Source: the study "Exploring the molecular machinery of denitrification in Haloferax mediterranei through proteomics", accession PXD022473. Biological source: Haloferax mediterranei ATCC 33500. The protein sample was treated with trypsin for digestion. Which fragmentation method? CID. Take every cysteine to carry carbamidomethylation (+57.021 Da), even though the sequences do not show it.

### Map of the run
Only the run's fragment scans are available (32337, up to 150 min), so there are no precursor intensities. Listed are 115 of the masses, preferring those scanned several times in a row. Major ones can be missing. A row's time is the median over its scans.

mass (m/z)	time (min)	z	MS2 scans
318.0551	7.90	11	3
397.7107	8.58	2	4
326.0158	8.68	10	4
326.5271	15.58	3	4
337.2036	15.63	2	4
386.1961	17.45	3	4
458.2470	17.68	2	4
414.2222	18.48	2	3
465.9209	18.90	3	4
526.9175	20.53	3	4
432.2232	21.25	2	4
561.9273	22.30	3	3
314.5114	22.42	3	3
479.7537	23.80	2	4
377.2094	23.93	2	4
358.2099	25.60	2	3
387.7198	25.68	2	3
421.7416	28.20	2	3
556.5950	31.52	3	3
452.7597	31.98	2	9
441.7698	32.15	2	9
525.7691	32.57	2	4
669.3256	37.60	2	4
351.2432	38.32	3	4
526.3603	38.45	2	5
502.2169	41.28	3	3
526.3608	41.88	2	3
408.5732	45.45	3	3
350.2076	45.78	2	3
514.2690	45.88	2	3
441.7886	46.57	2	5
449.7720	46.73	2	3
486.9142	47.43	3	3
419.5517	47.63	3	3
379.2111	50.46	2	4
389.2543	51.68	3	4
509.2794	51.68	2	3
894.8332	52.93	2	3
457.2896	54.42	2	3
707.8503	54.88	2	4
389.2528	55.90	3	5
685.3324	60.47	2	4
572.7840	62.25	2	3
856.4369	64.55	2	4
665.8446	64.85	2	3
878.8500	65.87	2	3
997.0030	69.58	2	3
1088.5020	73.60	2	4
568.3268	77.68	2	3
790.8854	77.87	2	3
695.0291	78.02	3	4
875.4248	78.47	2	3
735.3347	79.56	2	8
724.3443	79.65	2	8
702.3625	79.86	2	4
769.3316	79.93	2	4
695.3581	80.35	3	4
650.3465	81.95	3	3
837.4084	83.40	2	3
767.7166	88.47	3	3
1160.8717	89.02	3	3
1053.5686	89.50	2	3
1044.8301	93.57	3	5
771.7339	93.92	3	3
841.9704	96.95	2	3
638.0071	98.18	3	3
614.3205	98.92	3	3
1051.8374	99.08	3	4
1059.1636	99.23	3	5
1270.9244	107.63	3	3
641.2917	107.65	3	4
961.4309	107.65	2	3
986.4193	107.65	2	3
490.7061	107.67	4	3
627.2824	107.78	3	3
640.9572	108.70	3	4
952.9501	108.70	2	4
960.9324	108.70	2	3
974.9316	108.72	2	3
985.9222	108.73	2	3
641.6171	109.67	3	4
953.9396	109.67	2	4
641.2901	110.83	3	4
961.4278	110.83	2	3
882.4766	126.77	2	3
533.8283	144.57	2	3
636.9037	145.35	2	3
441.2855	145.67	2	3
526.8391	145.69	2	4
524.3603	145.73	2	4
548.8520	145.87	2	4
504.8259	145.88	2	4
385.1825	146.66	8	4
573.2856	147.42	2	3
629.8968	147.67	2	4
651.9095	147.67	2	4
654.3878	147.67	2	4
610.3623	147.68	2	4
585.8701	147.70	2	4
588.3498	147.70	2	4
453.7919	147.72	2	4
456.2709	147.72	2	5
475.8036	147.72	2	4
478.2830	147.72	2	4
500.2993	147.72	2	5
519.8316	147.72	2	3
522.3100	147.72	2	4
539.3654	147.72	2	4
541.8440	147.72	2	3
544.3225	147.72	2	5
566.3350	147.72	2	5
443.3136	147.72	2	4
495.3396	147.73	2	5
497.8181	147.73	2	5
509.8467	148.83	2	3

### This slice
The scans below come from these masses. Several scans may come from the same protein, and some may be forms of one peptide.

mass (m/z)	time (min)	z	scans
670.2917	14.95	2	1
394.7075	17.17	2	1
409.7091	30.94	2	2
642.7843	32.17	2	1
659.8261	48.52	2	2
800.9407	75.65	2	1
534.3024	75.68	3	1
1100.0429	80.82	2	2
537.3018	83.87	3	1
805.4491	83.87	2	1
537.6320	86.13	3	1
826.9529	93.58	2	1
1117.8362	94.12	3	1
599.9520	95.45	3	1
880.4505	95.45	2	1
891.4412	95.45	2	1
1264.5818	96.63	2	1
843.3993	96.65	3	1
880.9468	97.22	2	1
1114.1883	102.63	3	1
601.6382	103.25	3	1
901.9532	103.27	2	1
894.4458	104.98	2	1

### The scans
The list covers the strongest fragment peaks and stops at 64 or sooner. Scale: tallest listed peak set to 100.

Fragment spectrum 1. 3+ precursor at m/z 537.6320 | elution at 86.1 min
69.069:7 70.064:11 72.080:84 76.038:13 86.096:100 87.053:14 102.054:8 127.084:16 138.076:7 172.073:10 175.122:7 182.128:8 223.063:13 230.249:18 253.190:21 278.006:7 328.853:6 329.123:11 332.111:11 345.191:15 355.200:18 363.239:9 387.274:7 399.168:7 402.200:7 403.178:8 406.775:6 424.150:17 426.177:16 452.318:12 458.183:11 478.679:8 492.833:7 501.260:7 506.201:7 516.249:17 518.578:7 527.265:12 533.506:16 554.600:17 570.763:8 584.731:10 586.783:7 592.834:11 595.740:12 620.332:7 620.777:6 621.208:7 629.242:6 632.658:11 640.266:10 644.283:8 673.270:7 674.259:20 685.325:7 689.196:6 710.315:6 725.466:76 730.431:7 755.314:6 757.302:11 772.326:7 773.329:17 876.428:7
Fragment assignments: 175.122 -> y1, 387.274 -> y3, 725.466 -> y6, 363.239 -> y6²⁺, 332.111 -> b3, 674.259 -> b6, 773.329 -> b7, 755.314 -> b7-H2O, 70.064 -> imm(P), 72.080 -> imm(V), 86.096 -> imm(L/I), 102.054 -> imm(E)
Interpretation: SQ(deam)DVENVIPIQVLR
How sure: very low
Protein: Cytochrome B (petA, I3R7V4), if the peptide is right

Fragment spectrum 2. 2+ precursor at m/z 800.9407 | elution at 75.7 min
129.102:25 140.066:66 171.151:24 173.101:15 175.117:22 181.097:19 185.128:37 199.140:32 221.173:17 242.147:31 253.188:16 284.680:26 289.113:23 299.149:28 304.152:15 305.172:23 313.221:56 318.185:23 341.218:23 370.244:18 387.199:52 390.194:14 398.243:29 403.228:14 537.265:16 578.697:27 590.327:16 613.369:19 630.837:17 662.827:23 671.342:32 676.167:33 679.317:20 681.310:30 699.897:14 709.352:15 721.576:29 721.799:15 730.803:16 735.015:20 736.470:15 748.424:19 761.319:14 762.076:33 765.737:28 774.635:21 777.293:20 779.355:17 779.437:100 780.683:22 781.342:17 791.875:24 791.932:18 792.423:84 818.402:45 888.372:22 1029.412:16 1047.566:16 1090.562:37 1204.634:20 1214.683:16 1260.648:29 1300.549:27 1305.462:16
Fragment assignments: 175.117 -> y1, 387.199 -> y3, 671.342 -> y6, 818.402 -> y7, 1090.562 -> y9, 1260.648 -> y11, 630.837 -> y11²⁺, 185.128 -> b2, 242.147 -> b3, 341.218 -> b4, 398.243 -> b5, 1214.683 -> b12, 537.265 -> y9-NH3²⁺, 313.221 -> a4, 370.244 -> a5, 791.932 -> prec-H2O²⁺, 792.423 -> prec-NH3²⁺
Interpretation: IAGVGLTK(carb)FGNLPDR
How sure: fairly high
Protein: Acetyl-CoA C-acyltransferase (paaJ, I3R2R7)

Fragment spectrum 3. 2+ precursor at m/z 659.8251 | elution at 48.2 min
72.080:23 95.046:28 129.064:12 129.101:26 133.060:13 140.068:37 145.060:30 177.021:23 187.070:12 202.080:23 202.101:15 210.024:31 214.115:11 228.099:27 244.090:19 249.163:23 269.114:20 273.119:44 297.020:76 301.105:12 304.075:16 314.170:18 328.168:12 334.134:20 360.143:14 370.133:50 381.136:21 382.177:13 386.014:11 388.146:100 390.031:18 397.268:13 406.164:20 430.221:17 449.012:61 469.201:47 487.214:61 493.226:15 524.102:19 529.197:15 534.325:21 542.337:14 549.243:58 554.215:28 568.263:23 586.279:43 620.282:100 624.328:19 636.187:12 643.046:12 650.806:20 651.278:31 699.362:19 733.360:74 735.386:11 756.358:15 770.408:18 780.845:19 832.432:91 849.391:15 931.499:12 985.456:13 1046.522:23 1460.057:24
Fragment assignments: 549.243 -> y5, 620.282 -> y6, 733.360 -> y7, 832.432 -> y8, 931.499 -> y9, 1046.522 -> y10, 145.060 -> b2, 202.080 -> b3, 273.119 -> b4, 388.146 -> b5, 487.214 -> b6, 586.279 -> b7, 699.362 -> b8, 770.408 -> b9, 370.133 -> b5-H2O, 469.201 -> b6-H2O, 568.263 -> b7-H2O, 129.064 -> int GA, 187.070 -> int AD, 244.090 -> int GAD, 314.170 -> int DVV, 72.080 -> imm(V)
Interpretation: SGGADVVLAGGMER
How sure: high
Protein: Acetyl-CoA C-acyltransferase (paaJ, I3R2R7)

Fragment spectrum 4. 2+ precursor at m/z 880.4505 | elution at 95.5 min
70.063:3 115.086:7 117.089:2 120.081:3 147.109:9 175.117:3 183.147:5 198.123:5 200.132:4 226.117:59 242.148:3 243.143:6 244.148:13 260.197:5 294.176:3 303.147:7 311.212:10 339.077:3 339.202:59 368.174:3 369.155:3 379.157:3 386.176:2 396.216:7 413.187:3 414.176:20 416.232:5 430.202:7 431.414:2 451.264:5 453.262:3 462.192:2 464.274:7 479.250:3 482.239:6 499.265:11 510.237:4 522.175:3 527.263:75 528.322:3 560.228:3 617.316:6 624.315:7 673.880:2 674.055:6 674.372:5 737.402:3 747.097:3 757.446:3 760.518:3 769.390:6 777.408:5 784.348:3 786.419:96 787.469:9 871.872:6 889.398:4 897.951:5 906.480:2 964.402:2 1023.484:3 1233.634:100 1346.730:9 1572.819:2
Fragment assignments: 260.197 -> y2, 1023.484 -> y9, 1233.634 -> y11, 617.316 -> y11²⁺, 1346.730 -> y12, 786.419 -> y14²⁺, 414.176 -> b4, 527.263 -> b5, 624.315 -> b6, 737.402 -> b7, 777.408 -> y14-H2O²⁺, 510.237 -> b5-NH3, 499.265 -> a5, 198.123 -> int PQ-CO, 226.117 -> int PQ, 242.148 -> int QI, 339.202 -> int PQI, 70.063 -> imm(P), 120.081 -> imm(F)
Interpretation: GMPQIPIEIDSDGFIK
How sure: fairly high
Protein: Cytochrome B (petA, I3R7V4)

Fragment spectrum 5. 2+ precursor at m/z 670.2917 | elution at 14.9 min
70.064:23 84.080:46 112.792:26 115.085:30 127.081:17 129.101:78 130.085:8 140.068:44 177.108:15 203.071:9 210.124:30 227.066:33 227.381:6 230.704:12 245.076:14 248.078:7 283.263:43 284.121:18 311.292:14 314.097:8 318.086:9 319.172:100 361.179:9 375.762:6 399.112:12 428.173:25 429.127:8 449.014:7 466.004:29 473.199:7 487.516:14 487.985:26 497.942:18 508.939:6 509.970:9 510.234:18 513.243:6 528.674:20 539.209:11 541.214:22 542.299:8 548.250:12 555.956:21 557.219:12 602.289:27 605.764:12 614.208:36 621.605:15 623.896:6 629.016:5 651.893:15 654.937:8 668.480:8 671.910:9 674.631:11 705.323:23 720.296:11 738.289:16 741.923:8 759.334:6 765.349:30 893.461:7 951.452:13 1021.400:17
Fragment assignments: 319.172 -> y3, 602.289 -> y6, 765.349 -> y7, 893.461 -> y8, 548.250 -> y10²⁺, 605.764 -> y11²⁺, 245.076 -> b2, 738.289 -> b6, 1021.400 -> b9, 227.066 -> b2-H2O, 314.097 -> b3-H2O, 429.127 -> b4-H2O, 557.219 -> b5-H2O, 720.296 -> b6-H2O, 284.121 -> int PAD, 428.173 -> int PADSG, 70.064 -> imm(P), 84.080 -> imm(K-NH3)
Interpretation: (ac)-SDSDKYPADSGR
How sure: high
Protein: Cytochrome B (petA, I3R7V4)

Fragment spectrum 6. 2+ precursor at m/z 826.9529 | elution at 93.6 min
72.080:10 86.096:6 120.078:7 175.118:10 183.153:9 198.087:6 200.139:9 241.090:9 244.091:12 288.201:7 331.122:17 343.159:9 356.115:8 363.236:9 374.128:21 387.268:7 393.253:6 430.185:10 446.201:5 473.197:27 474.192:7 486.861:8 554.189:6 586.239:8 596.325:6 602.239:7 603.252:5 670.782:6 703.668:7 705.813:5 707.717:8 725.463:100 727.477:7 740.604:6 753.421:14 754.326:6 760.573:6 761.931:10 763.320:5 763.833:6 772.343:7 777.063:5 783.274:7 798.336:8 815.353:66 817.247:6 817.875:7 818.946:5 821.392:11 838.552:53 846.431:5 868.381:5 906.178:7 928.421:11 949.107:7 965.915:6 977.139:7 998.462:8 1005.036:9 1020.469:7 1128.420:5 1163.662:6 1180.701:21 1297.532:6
Fragment assignments: 175.118 -> y1, 288.201 -> y2, 387.268 -> y3, 725.463 -> y6, 838.552 -> y7, 1180.701 -> y10, 761.931 -> y13²⁺, 374.128 -> b3, 473.197 -> b4, 602.239 -> b5, 815.353 -> b7, 928.421 -> b8, 1163.662 -> y10-NH3, 753.421 -> y13-NH3²⁺, 241.090 -> b2-H2O, 356.115 -> b3-H2O, 244.091 -> int QD, 343.159 -> int QDV, 72.080 -> imm(V), 86.096 -> imm(L/I)
Interpretation: (carb)-SQDVENVIPIQVLR
How sure: fairly high
Protein: Cytochrome B (petA, I3R7V4)

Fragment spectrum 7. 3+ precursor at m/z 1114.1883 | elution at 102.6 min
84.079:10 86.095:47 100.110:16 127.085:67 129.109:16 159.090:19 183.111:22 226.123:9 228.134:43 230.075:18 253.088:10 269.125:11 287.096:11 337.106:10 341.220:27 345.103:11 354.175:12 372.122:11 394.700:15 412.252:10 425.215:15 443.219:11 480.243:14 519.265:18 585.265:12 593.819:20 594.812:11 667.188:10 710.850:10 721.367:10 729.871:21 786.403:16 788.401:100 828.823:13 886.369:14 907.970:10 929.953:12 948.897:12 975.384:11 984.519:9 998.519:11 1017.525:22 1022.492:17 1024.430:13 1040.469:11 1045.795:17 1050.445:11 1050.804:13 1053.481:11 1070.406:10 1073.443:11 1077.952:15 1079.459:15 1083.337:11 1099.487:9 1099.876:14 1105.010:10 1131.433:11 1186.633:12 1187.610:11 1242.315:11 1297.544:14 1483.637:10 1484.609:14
Fragment assignments: -
Interpretation: not identified

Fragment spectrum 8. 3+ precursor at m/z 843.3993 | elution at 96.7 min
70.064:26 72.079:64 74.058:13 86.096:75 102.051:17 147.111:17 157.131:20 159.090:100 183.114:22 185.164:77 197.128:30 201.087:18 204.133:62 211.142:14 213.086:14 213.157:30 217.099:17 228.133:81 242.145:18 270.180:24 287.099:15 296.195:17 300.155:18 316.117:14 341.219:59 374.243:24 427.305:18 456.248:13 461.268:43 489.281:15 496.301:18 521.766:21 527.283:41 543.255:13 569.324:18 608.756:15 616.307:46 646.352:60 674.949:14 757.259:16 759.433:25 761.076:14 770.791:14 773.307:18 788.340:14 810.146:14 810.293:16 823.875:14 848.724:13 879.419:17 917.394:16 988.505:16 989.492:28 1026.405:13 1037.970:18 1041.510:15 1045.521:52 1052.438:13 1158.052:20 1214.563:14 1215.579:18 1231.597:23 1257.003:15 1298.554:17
Fragment assignments: 147.111 -> y1, 204.133 -> y2, 374.243 -> y4, 461.268 -> y5, 646.352 -> y7, 759.433 -> y8, 988.505 -> y10, 1045.521 -> y11, 1231.597 -> y12, 616.307 -> y12²⁺, 228.133 -> b2, 341.219 -> b3, 527.283 -> b5, 1214.563 -> y12-NH3, 287.099 -> int GND, 300.155 -> int IAD, 74.058 -> imm(T), 86.096 -> imm(L/I), 159.090 -> imm(W)
Interpretation: LNIADFDDYTEWGNDIGQSGLGK
How sure: fairly high
Protein: Cytochrome B (petA, I3R7V4)

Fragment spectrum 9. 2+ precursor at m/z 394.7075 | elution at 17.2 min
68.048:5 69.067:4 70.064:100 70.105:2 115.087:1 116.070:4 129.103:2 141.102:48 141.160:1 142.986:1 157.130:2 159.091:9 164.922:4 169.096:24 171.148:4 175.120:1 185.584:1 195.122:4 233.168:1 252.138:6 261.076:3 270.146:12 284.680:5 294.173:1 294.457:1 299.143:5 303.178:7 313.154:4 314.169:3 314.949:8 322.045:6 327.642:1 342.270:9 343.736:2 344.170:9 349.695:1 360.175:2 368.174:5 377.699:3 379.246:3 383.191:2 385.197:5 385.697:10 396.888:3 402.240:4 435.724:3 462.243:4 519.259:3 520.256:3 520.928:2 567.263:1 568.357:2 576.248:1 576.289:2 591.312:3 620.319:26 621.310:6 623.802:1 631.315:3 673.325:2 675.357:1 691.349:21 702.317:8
Fragment assignments: 175.120 -> y1, 462.243 -> y3, 519.259 -> y4, 620.319 -> y5, 691.349 -> y6, 169.096 -> b2, 270.146 -> b3, 344.170 -> y2-NH3, 673.325 -> y6-H2O, 252.138 -> b3-H2O, 141.102 -> a2, 385.697 -> prec-H2O²⁺, 70.064 -> imm(P), 159.091 -> imm(W)
Interpretation: PATGTWR
How sure: fairly high
Protein: Cytochrome B (petA, I3R7V4)

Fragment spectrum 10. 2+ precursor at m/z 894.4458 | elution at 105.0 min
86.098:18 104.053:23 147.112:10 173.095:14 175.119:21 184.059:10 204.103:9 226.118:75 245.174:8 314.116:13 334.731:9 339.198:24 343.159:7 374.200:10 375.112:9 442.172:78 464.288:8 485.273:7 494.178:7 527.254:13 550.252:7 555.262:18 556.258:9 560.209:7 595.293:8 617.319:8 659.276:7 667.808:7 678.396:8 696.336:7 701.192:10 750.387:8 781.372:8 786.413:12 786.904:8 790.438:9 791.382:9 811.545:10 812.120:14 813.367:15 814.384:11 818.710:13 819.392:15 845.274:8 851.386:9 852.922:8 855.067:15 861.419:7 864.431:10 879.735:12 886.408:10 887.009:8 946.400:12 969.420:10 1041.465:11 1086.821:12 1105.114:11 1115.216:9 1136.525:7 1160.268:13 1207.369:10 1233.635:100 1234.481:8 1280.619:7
Fragment assignments: 147.112 -> y1, 464.288 -> y4, 781.372 -> y7, 1233.635 -> y11, 617.319 -> y11²⁺, 786.413 -> y14²⁺, 314.116 -> b3, 442.172 -> b4, 555.262 -> b5, 375.112 -> int DSDG, 86.098 -> imm(L/I), 104.053 -> imm(M)
Interpretation: (fo)-GMPQIPIEIDSDGFIK
How sure: low
Protein: Cytochrome B (petA, I3R7V4), if the peptide is right

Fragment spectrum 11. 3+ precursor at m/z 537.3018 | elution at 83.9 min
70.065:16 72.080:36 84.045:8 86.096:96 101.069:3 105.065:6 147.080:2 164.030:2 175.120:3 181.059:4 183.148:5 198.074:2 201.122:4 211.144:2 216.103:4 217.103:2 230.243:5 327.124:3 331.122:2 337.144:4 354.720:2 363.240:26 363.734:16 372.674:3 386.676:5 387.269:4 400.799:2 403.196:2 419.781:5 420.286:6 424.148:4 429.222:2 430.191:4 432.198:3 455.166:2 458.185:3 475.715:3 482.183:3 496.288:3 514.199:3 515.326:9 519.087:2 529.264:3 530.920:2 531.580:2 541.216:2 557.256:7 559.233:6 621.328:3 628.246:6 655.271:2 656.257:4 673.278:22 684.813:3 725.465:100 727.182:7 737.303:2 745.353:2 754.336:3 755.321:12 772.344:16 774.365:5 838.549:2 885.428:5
Relative to scan 6, the neutral mass is about 43.01 Da lighter. Shared peaks include that scan's y1, y3, y6 and y7. Shifted by that mass: scan 6's b3 to 331.122, b4 to 430.191, b5 to 559.233, b7 to 772.344, b8 to 885.428.
Fragment assignments: 175.120 -> y1, 387.269 -> y3, 515.326 -> y4, 725.465 -> y6, 363.240 -> y6²⁺, 838.549 -> y7, 419.781 -> y7²⁺, 331.122 -> b3, 430.191 -> b4, 559.233 -> b5, 673.278 -> b6, 772.344 -> b7, 885.428 -> b8, 354.720 -> y6-NH3²⁺, 655.271 -> b6-H2O, 656.257 -> b6-NH3, 754.336 -> b7-H2O, 755.321 -> b7-NH3, 183.148 -> int IP-CO, 211.144 -> int IP, 458.185 -> int DVEN, 70.065 -> imm(P), 72.080 -> imm(V), 84.045 -> imm(E-H2O), 86.096 -> imm(L/I)
Interpretation: SQDVENVIPIQVLR
How sure: high
Protein: Cytochrome B (petA, I3R7V4)

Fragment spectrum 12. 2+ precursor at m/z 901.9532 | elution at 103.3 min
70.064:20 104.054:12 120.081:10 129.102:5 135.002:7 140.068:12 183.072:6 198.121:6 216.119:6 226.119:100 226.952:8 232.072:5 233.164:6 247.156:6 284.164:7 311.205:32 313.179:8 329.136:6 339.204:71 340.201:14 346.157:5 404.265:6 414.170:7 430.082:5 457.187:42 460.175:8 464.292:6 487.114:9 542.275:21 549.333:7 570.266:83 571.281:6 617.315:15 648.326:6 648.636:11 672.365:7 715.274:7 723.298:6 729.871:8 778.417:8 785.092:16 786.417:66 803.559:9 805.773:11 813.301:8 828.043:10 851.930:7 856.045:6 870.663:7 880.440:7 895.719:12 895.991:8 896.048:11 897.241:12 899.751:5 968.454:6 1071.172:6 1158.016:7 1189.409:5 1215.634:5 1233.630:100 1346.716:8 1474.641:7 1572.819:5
Fragment assignments: 464.292 -> y4, 1233.630 -> y11, 617.315 -> y11²⁺, 1346.716 -> y12, 786.417 -> y14²⁺, 851.930 -> y15²⁺, 232.072 -> b2, 457.187 -> b4, 570.266 -> b5, 129.102 -> y1-H2O, 648.326 -> y6-H2O, 1215.634 -> y11-H2O, 542.275 -> a5, 339.204 -> int PQI, 549.333 -> int PQIPI, 70.064 -> imm(P), 104.054 -> imm(M), 120.081 -> imm(F)
Interpretation: (carb)-GMPQIPIEIDSDGFIK
How sure: low
Protein: Cytochrome B (petA, I3R7V4), if the peptide is right

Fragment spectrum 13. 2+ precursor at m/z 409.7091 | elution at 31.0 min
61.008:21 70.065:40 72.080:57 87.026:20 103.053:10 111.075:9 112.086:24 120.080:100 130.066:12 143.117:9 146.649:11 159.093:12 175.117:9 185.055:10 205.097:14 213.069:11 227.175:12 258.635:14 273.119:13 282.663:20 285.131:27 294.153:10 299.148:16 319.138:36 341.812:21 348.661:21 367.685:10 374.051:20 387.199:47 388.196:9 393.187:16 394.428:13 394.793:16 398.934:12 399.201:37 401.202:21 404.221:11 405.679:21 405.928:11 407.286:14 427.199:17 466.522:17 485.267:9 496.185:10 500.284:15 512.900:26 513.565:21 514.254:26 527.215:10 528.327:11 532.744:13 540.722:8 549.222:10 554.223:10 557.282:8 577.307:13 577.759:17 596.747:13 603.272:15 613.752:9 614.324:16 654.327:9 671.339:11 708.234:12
Relative to scan 2, this peptide measures about 782.46 Da lighter. Recurring here: that scan's y1, y3 and y6.
Fragment assignments: 175.117 -> y1, 387.199 -> y3, 500.284 -> y4, 614.324 -> y5, 671.339 -> y6, 205.097 -> b2, 319.138 -> b3, 273.119 -> y2-NH3, 299.148 -> y5-NH3²⁺, 654.327 -> y6-NH3, 401.202 -> prec-NH3²⁺, 70.065 -> imm(P), 112.086 -> imm(R-NH3), 120.080 -> imm(F)
Interpretation: FGNLPDR
How sure: fairly high
Protein: Acetyl-CoA C-acyltransferase (paaJ, I3R2R7)

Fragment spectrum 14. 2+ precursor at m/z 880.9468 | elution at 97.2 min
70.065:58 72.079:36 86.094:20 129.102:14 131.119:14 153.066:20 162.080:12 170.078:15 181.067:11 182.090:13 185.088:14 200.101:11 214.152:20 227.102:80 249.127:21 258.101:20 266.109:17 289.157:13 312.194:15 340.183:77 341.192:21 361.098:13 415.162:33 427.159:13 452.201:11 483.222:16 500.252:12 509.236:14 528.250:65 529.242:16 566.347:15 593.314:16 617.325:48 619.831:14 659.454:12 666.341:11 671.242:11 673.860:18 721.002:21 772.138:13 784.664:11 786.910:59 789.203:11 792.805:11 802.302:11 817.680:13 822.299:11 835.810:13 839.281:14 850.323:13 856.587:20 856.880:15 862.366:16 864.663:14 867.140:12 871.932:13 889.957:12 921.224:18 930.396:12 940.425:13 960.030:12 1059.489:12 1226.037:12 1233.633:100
Fragment assignments: 666.341 -> y6, 1233.633 -> y11, 617.325 -> y11²⁺, 673.860 -> y12²⁺, 786.910 -> y14²⁺, 415.162 -> b4, 528.250 -> b5, 129.102 -> y1-H2O, 500.252 -> a5, 871.932 -> prec-H2O²⁺, 340.183 -> int PQ(deam)I, 70.065 -> imm(P), 86.094 -> imm(L/I)
Interpretation: GMPQ(deam)IPIEIDSDGFIK
How sure: very low
Protein: Cytochrome B (petA, I3R7V4), if the peptide is right

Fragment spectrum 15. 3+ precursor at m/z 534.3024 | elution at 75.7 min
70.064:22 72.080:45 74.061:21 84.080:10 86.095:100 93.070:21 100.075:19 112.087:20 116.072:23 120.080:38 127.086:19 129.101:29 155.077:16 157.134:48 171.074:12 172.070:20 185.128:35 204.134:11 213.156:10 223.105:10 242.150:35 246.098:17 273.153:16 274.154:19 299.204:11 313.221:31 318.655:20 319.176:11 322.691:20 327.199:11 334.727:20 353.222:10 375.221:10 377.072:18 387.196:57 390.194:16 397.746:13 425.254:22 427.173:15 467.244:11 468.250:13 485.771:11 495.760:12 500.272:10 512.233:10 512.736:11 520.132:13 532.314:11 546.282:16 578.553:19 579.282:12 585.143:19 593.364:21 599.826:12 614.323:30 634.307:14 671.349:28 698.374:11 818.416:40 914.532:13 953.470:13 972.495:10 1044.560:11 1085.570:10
Fragment assignments: 387.196 -> y3, 614.323 -> y5, 671.349 -> y6, 818.416 -> y7, 185.128 -> b2, 242.150 -> b3, 972.495 -> y8-NH3, 485.771 -> b10-NH3²⁺, 157.134 -> a2, 327.199 -> int GVGL, 70.064 -> imm(P), 72.080 -> imm(V), 86.095 -> imm(L/I), 112.087 -> imm(R-NH3), 120.080 -> imm(F)
Interpretation: IAGVGLTK(carb)FGNLPDR
How sure: low
Protein: Acetyl-CoA C-acyltransferase (paaJ, I3R2R7), if the peptide is right

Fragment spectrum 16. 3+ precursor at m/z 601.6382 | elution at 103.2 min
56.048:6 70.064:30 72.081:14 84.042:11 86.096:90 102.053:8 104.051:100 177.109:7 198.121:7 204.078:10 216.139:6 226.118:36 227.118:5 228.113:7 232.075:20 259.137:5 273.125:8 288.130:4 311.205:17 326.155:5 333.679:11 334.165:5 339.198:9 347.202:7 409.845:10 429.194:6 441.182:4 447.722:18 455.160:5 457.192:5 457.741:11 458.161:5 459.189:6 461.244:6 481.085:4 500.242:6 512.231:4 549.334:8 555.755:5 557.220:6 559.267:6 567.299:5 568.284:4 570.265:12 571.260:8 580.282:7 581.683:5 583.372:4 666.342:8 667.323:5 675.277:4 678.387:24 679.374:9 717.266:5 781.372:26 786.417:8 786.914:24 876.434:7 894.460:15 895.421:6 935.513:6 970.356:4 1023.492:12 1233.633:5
Relative to scan 4, this peptide measures about 43.01 Da heavier. The peaks in common include scan 4's y9, y11 and y14²⁺. Shifted by that mass: scan 4's b4 to 457.192, b5 to 570.265, b6 to 667.323.
Fragment assignments: 666.342 -> y6, 333.679 -> y6²⁺, 781.372 -> y7, 894.460 -> y8, 1023.492 -> y9, 1233.633 -> y11, 786.417 -> y14²⁺, 232.075 -> b2, 457.192 -> b4, 570.265 -> b5, 667.323 -> b6, 876.434 -> y8-H2O, 204.078 -> a2, 429.194 -> a4, 198.121 -> int PQ-CO, 226.118 -> int PQ, 70.064 -> imm(P), 86.096 -> imm(L/I), 104.051 -> imm(M)
Interpretation: (carb)-GMPQIPIEIDSDGFIK
How sure: fairly high
Protein: Cytochrome B (petA, I3R7V4)

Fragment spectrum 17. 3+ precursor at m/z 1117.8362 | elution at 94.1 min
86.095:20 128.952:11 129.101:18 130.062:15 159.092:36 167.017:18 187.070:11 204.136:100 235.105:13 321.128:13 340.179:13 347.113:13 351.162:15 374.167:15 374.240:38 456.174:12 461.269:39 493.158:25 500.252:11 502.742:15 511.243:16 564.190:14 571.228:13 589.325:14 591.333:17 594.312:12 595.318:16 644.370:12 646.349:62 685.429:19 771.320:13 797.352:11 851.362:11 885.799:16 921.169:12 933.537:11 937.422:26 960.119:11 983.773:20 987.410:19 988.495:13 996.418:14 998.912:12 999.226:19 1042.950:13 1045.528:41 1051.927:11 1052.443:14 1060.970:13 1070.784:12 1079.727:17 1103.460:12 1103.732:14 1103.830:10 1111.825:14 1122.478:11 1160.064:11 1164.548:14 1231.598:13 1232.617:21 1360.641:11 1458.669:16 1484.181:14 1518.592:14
Against scan 8, this peptide measures about 823.31 Da heavier. The peaks in common include scan 8's y2, y4, y5, y7, y10, y11 and y12. Moved by the same mass: that scan's b3 to 1164.548 (b11 here).
Fragment assignments: 204.136 -> y2, 374.240 -> y4, 461.269 -> y5, 589.325 -> y6, 646.349 -> y7, 988.495 -> y10, 1045.528 -> y11, 1231.598 -> y12, 1360.641 -> y13, 187.070 -> b2, 937.422 -> b9, 1164.548 -> b11, 996.418 -> b18²⁺, 1060.970 -> b19²⁺, 129.101 -> y1-H2O, 987.410 -> b18-H2O²⁺, 1051.927 -> b19-H2O²⁺, 1052.443 -> b19-NH3²⁺, 1111.825 -> prec-H2O³⁺, 235.105 -> int AY, 493.158 -> int DFDD, 86.095 -> imm(L/I), 159.092 -> imm(W)
Interpretation: DAYSSGDKLNIADFDDYTEWGNDIGQSGLGK
How sure: fairly high
Protein: Cytochrome B (petA, I3R7V4)

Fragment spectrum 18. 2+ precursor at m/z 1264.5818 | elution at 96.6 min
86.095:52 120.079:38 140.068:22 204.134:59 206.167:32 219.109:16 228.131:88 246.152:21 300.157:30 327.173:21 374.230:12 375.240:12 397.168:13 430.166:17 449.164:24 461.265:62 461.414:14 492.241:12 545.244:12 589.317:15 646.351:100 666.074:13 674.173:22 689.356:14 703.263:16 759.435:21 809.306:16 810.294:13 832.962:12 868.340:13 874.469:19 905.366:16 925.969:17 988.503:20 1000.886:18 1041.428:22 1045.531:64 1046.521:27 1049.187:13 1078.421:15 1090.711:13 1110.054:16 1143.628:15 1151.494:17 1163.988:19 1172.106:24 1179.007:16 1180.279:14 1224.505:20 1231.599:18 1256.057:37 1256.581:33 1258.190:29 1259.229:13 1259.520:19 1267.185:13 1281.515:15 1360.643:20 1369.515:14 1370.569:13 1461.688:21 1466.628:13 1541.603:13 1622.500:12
Same neutral mass as scan 8, in a different charge state and at about the same time. Shared peaks include that scan's b2, y2, y5, y7, y8, y10, y11 and y12.
Fragment assignments: 204.134 -> y2, 461.265 -> y5, 646.351 -> y7, 759.435 -> y8, 874.469 -> y9, 988.503 -> y10, 1045.531 -> y11, 1231.599 -> y12, 1360.643 -> y13, 1461.688 -> y14, 228.131 -> b2, 1151.494 -> b10-NH3, 1466.628 -> b12-NH3, 1256.057 -> prec-NH3²⁺, 300.157 -> int IAD, 449.164 -> int ADFD, 86.095 -> imm(L/I), 120.079 -> imm(F)
Interpretation: LNIADFDDYTEWGNDIGQSGLGK
How sure: high
Protein: Cytochrome B (petA, I3R7V4)

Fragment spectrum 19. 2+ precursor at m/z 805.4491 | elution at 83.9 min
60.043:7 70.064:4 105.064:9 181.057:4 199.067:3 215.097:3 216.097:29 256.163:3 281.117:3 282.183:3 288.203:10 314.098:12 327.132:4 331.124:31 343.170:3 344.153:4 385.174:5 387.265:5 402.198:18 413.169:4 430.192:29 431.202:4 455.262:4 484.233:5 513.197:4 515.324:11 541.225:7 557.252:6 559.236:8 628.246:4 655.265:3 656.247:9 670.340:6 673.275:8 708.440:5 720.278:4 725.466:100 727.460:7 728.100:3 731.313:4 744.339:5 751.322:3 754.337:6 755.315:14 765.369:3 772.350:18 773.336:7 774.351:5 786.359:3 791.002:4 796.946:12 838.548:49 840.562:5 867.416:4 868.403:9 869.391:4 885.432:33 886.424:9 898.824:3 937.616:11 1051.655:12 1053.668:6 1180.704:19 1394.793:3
Same neutral mass as scan 11, in a different charge state and at about the same time. Recurring here: scan 11's b5, b6, b7, b8, y3, y4, y6 and y7.
Fragment assignments: 288.203 -> y2, 387.265 -> y3, 515.324 -> y4, 725.466 -> y6, 838.548 -> y7, 937.616 -> y8, 1051.655 -> y9, 1180.704 -> y10, 1394.793 -> y12, 216.097 -> b2, 331.124 -> b3, 430.192 -> b4, 559.236 -> b5, 673.275 -> b6, 772.350 -> b7, 885.432 -> b8, 708.440 -> y6-NH3, 314.098 -> b3-NH3, 413.169 -> b4-NH3, 541.225 -> b5-H2O, 655.265 -> b6-H2O, 656.247 -> b6-NH3, 754.337 -> b7-H2O, 755.315 -> b7-NH3, 867.416 -> b8-H2O, 868.403 -> b8-NH3, 402.198 -> a4, 70.064 -> imm(P)
Interpretation: SQDVENVIPIQVLR
How sure: high
Protein: Cytochrome B (petA, I3R7V4)

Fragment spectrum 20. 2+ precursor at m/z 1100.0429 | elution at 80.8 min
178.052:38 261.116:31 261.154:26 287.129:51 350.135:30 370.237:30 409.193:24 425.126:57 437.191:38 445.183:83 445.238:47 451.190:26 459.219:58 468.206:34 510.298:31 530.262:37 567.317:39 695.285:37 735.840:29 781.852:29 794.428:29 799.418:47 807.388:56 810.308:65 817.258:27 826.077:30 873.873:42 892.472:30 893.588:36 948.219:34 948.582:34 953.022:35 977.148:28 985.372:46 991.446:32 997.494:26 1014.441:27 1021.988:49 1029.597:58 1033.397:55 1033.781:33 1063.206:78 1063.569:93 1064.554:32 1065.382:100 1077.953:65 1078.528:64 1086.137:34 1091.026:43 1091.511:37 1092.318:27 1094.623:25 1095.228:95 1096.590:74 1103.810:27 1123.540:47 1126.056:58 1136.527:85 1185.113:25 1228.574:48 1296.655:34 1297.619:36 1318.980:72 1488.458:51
Fragment assignments: -
Interpretation: no reliable match

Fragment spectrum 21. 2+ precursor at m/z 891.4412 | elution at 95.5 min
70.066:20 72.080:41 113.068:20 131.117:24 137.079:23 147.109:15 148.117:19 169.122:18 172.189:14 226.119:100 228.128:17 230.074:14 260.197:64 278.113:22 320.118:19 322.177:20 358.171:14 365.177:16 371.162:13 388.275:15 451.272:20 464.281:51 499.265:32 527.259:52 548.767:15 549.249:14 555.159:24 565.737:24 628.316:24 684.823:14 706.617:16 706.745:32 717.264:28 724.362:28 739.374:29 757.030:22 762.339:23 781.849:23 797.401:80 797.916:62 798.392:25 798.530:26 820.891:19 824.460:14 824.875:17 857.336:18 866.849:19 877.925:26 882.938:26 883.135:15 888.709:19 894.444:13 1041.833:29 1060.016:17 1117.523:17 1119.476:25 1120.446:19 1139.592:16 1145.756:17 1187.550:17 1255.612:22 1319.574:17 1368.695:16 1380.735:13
Fragment assignments: 147.109 -> y1, 260.197 -> y2, 464.281 -> y4, 894.444 -> y8, 1255.612 -> y11, 628.316 -> y11²⁺, 1368.695 -> y12, 797.401 -> y14²⁺, 527.259 -> b5, 499.265 -> a5, 882.938 -> prec-NH3²⁺, 70.066 -> imm(P)
Interpretation: GMPQIPIEIDSDGFIK plus a sodium ion in place of a proton (+21.982 Da), site not determined
How sure: low
Protein: Cytochrome B (petA, I3R7V4), if the peptide is right

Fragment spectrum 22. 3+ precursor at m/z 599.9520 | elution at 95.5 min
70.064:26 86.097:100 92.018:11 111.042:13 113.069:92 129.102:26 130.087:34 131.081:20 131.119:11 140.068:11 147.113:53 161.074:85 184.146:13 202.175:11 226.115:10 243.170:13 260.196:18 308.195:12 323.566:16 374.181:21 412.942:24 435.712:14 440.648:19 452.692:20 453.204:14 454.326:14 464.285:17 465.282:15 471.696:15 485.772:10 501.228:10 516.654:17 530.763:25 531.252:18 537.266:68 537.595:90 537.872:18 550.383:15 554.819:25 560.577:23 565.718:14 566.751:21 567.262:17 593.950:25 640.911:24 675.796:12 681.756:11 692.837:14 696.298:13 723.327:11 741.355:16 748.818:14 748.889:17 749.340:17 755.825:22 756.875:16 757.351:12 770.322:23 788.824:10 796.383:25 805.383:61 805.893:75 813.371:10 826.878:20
Fragment assignments: 147.113 -> y1, 260.196 -> y2, 464.285 -> y4, 692.837 -> y12²⁺, 756.875 -> y13²⁺, 805.383 -> y14²⁺, 537.266 -> y14³⁺, 129.102 -> y1-H2O, 130.087 -> y1-NH3, 243.170 -> y2-NH3, 796.383 -> y14-H2O²⁺, 161.074 -> a2, 593.950 -> prec-H2O³⁺, 70.064 -> imm(P), 86.097 -> imm(L/I)
Interpretation: GMPQIPIEIDSDGFIK with a calcium ion in place of two protons (+37.947 Da); the site is not settled
How sure: low
Protein: Cytochrome B (petA, I3R7V4), if the peptide is right

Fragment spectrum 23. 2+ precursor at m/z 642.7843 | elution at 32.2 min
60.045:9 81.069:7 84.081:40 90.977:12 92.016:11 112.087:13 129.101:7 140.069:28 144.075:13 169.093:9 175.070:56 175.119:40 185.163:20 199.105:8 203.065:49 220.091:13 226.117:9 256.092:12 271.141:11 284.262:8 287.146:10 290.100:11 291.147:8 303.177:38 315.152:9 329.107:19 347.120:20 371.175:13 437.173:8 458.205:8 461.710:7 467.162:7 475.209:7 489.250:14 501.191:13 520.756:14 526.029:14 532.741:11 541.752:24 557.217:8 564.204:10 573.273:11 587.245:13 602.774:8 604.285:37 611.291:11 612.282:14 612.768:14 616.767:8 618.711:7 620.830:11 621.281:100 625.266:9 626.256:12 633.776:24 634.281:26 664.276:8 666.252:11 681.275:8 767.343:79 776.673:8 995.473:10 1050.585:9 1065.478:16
Fragment assignments: 175.119 -> y1, 303.177 -> y2, 489.250 -> y3, 604.285 -> y4, 767.343 -> y5, 995.473 -> y7, 541.752 -> y8²⁺, 203.065 -> b2, 290.100 -> b3, 347.120 -> b4, 681.275 -> b6, 1065.478 -> y8-NH3, 532.741 -> y8-H2O²⁺, 329.107 -> b4-H2O, 501.191 -> b5-NH3, 60.045 -> a1, 175.070 -> a2, 633.776 -> prec-H2O²⁺, 634.281 -> prec-NH3²⁺, 112.087 -> imm(R-NH3)
Interpretation: SDSGK(carb)YDWQR
How sure: fairly high
Protein: Cytochrome B (petA, I3R7V4)

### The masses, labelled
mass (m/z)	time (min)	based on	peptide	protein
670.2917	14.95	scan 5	(ac)-SDSDKYPADSGR	petA
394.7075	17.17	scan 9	PATGTWR	petA
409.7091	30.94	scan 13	FGNLPDR	paaJ
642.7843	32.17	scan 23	SDSGK(carb)YDWQR	petA
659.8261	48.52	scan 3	SGGADVVLAGGMER	paaJ
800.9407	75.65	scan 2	IAGVGLTK(carb)FGNLPDR	paaJ
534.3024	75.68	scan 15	IAGVGLTK(carb)FGNLPDR (only a guess)	paaJ, if the peptide is right
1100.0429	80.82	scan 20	unassigned	-
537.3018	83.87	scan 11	SQDVENVIPIQVLR	petA
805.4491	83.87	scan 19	SQDVENVIPIQVLR	petA
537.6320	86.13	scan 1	SQ(deam)DVENVIPIQVLR (only a guess)	petA, if the peptide is right
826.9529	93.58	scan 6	(carb)-SQDVENVIPIQVLR	petA
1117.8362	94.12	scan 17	DAYSSGDKLNIADFDDYTEWGNDIGQSGLGK	petA
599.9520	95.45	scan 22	GMPQIPIEIDSDGFIK with a calcium ion in place of two protons (+37.947 Da) (unlocalised) (only a guess)	petA, if the peptide is right
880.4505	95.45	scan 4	GMPQIPIEIDSDGFIK	petA
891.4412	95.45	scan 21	GMPQIPIEIDSDGFIK with a sodium ion in place of a proton (+21.982 Da); the site is not settled (only a guess)	petA, if the peptide is right
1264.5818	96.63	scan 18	LNIADFDDYTEWGNDIGQSGLGK	petA
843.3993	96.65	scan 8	LNIADFDDYTEWGNDIGQSGLGK	petA
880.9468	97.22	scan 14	GMPQ(deam)IPIEIDSDGFIK (only a guess)	petA, if the peptide is right
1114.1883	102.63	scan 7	unassigned	-
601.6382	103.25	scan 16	(carb)-GMPQIPIEIDSDGFIK	petA
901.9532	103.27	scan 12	(carb)-GMPQIPIEIDSDGFIK (only a guess)	petA, if the peptide is right
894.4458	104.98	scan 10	(fo)-GMPQIPIEIDSDGFIK (only a guess)	petA, if the peptide is right

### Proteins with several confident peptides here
- Scans 2, 3 and 13: 3 peptides of Acetyl-CoA C-acyltransferase (paaJ, I3R2R7). These scans cover residues 6-20 and 100-113 of its 388 residues. Scan 15 may belong here too.
- Scans 4, 5, 6, 8, 9, 11, 16, 17, 18, 19 and 23: 7 peptides of Cytochrome B (petA, I3R7V4). These scans cover residues 2-13, 66-81 and 140-201 of its 281 residues. Scans 1, 10, 12, 14, 21 and 22 may belong here too.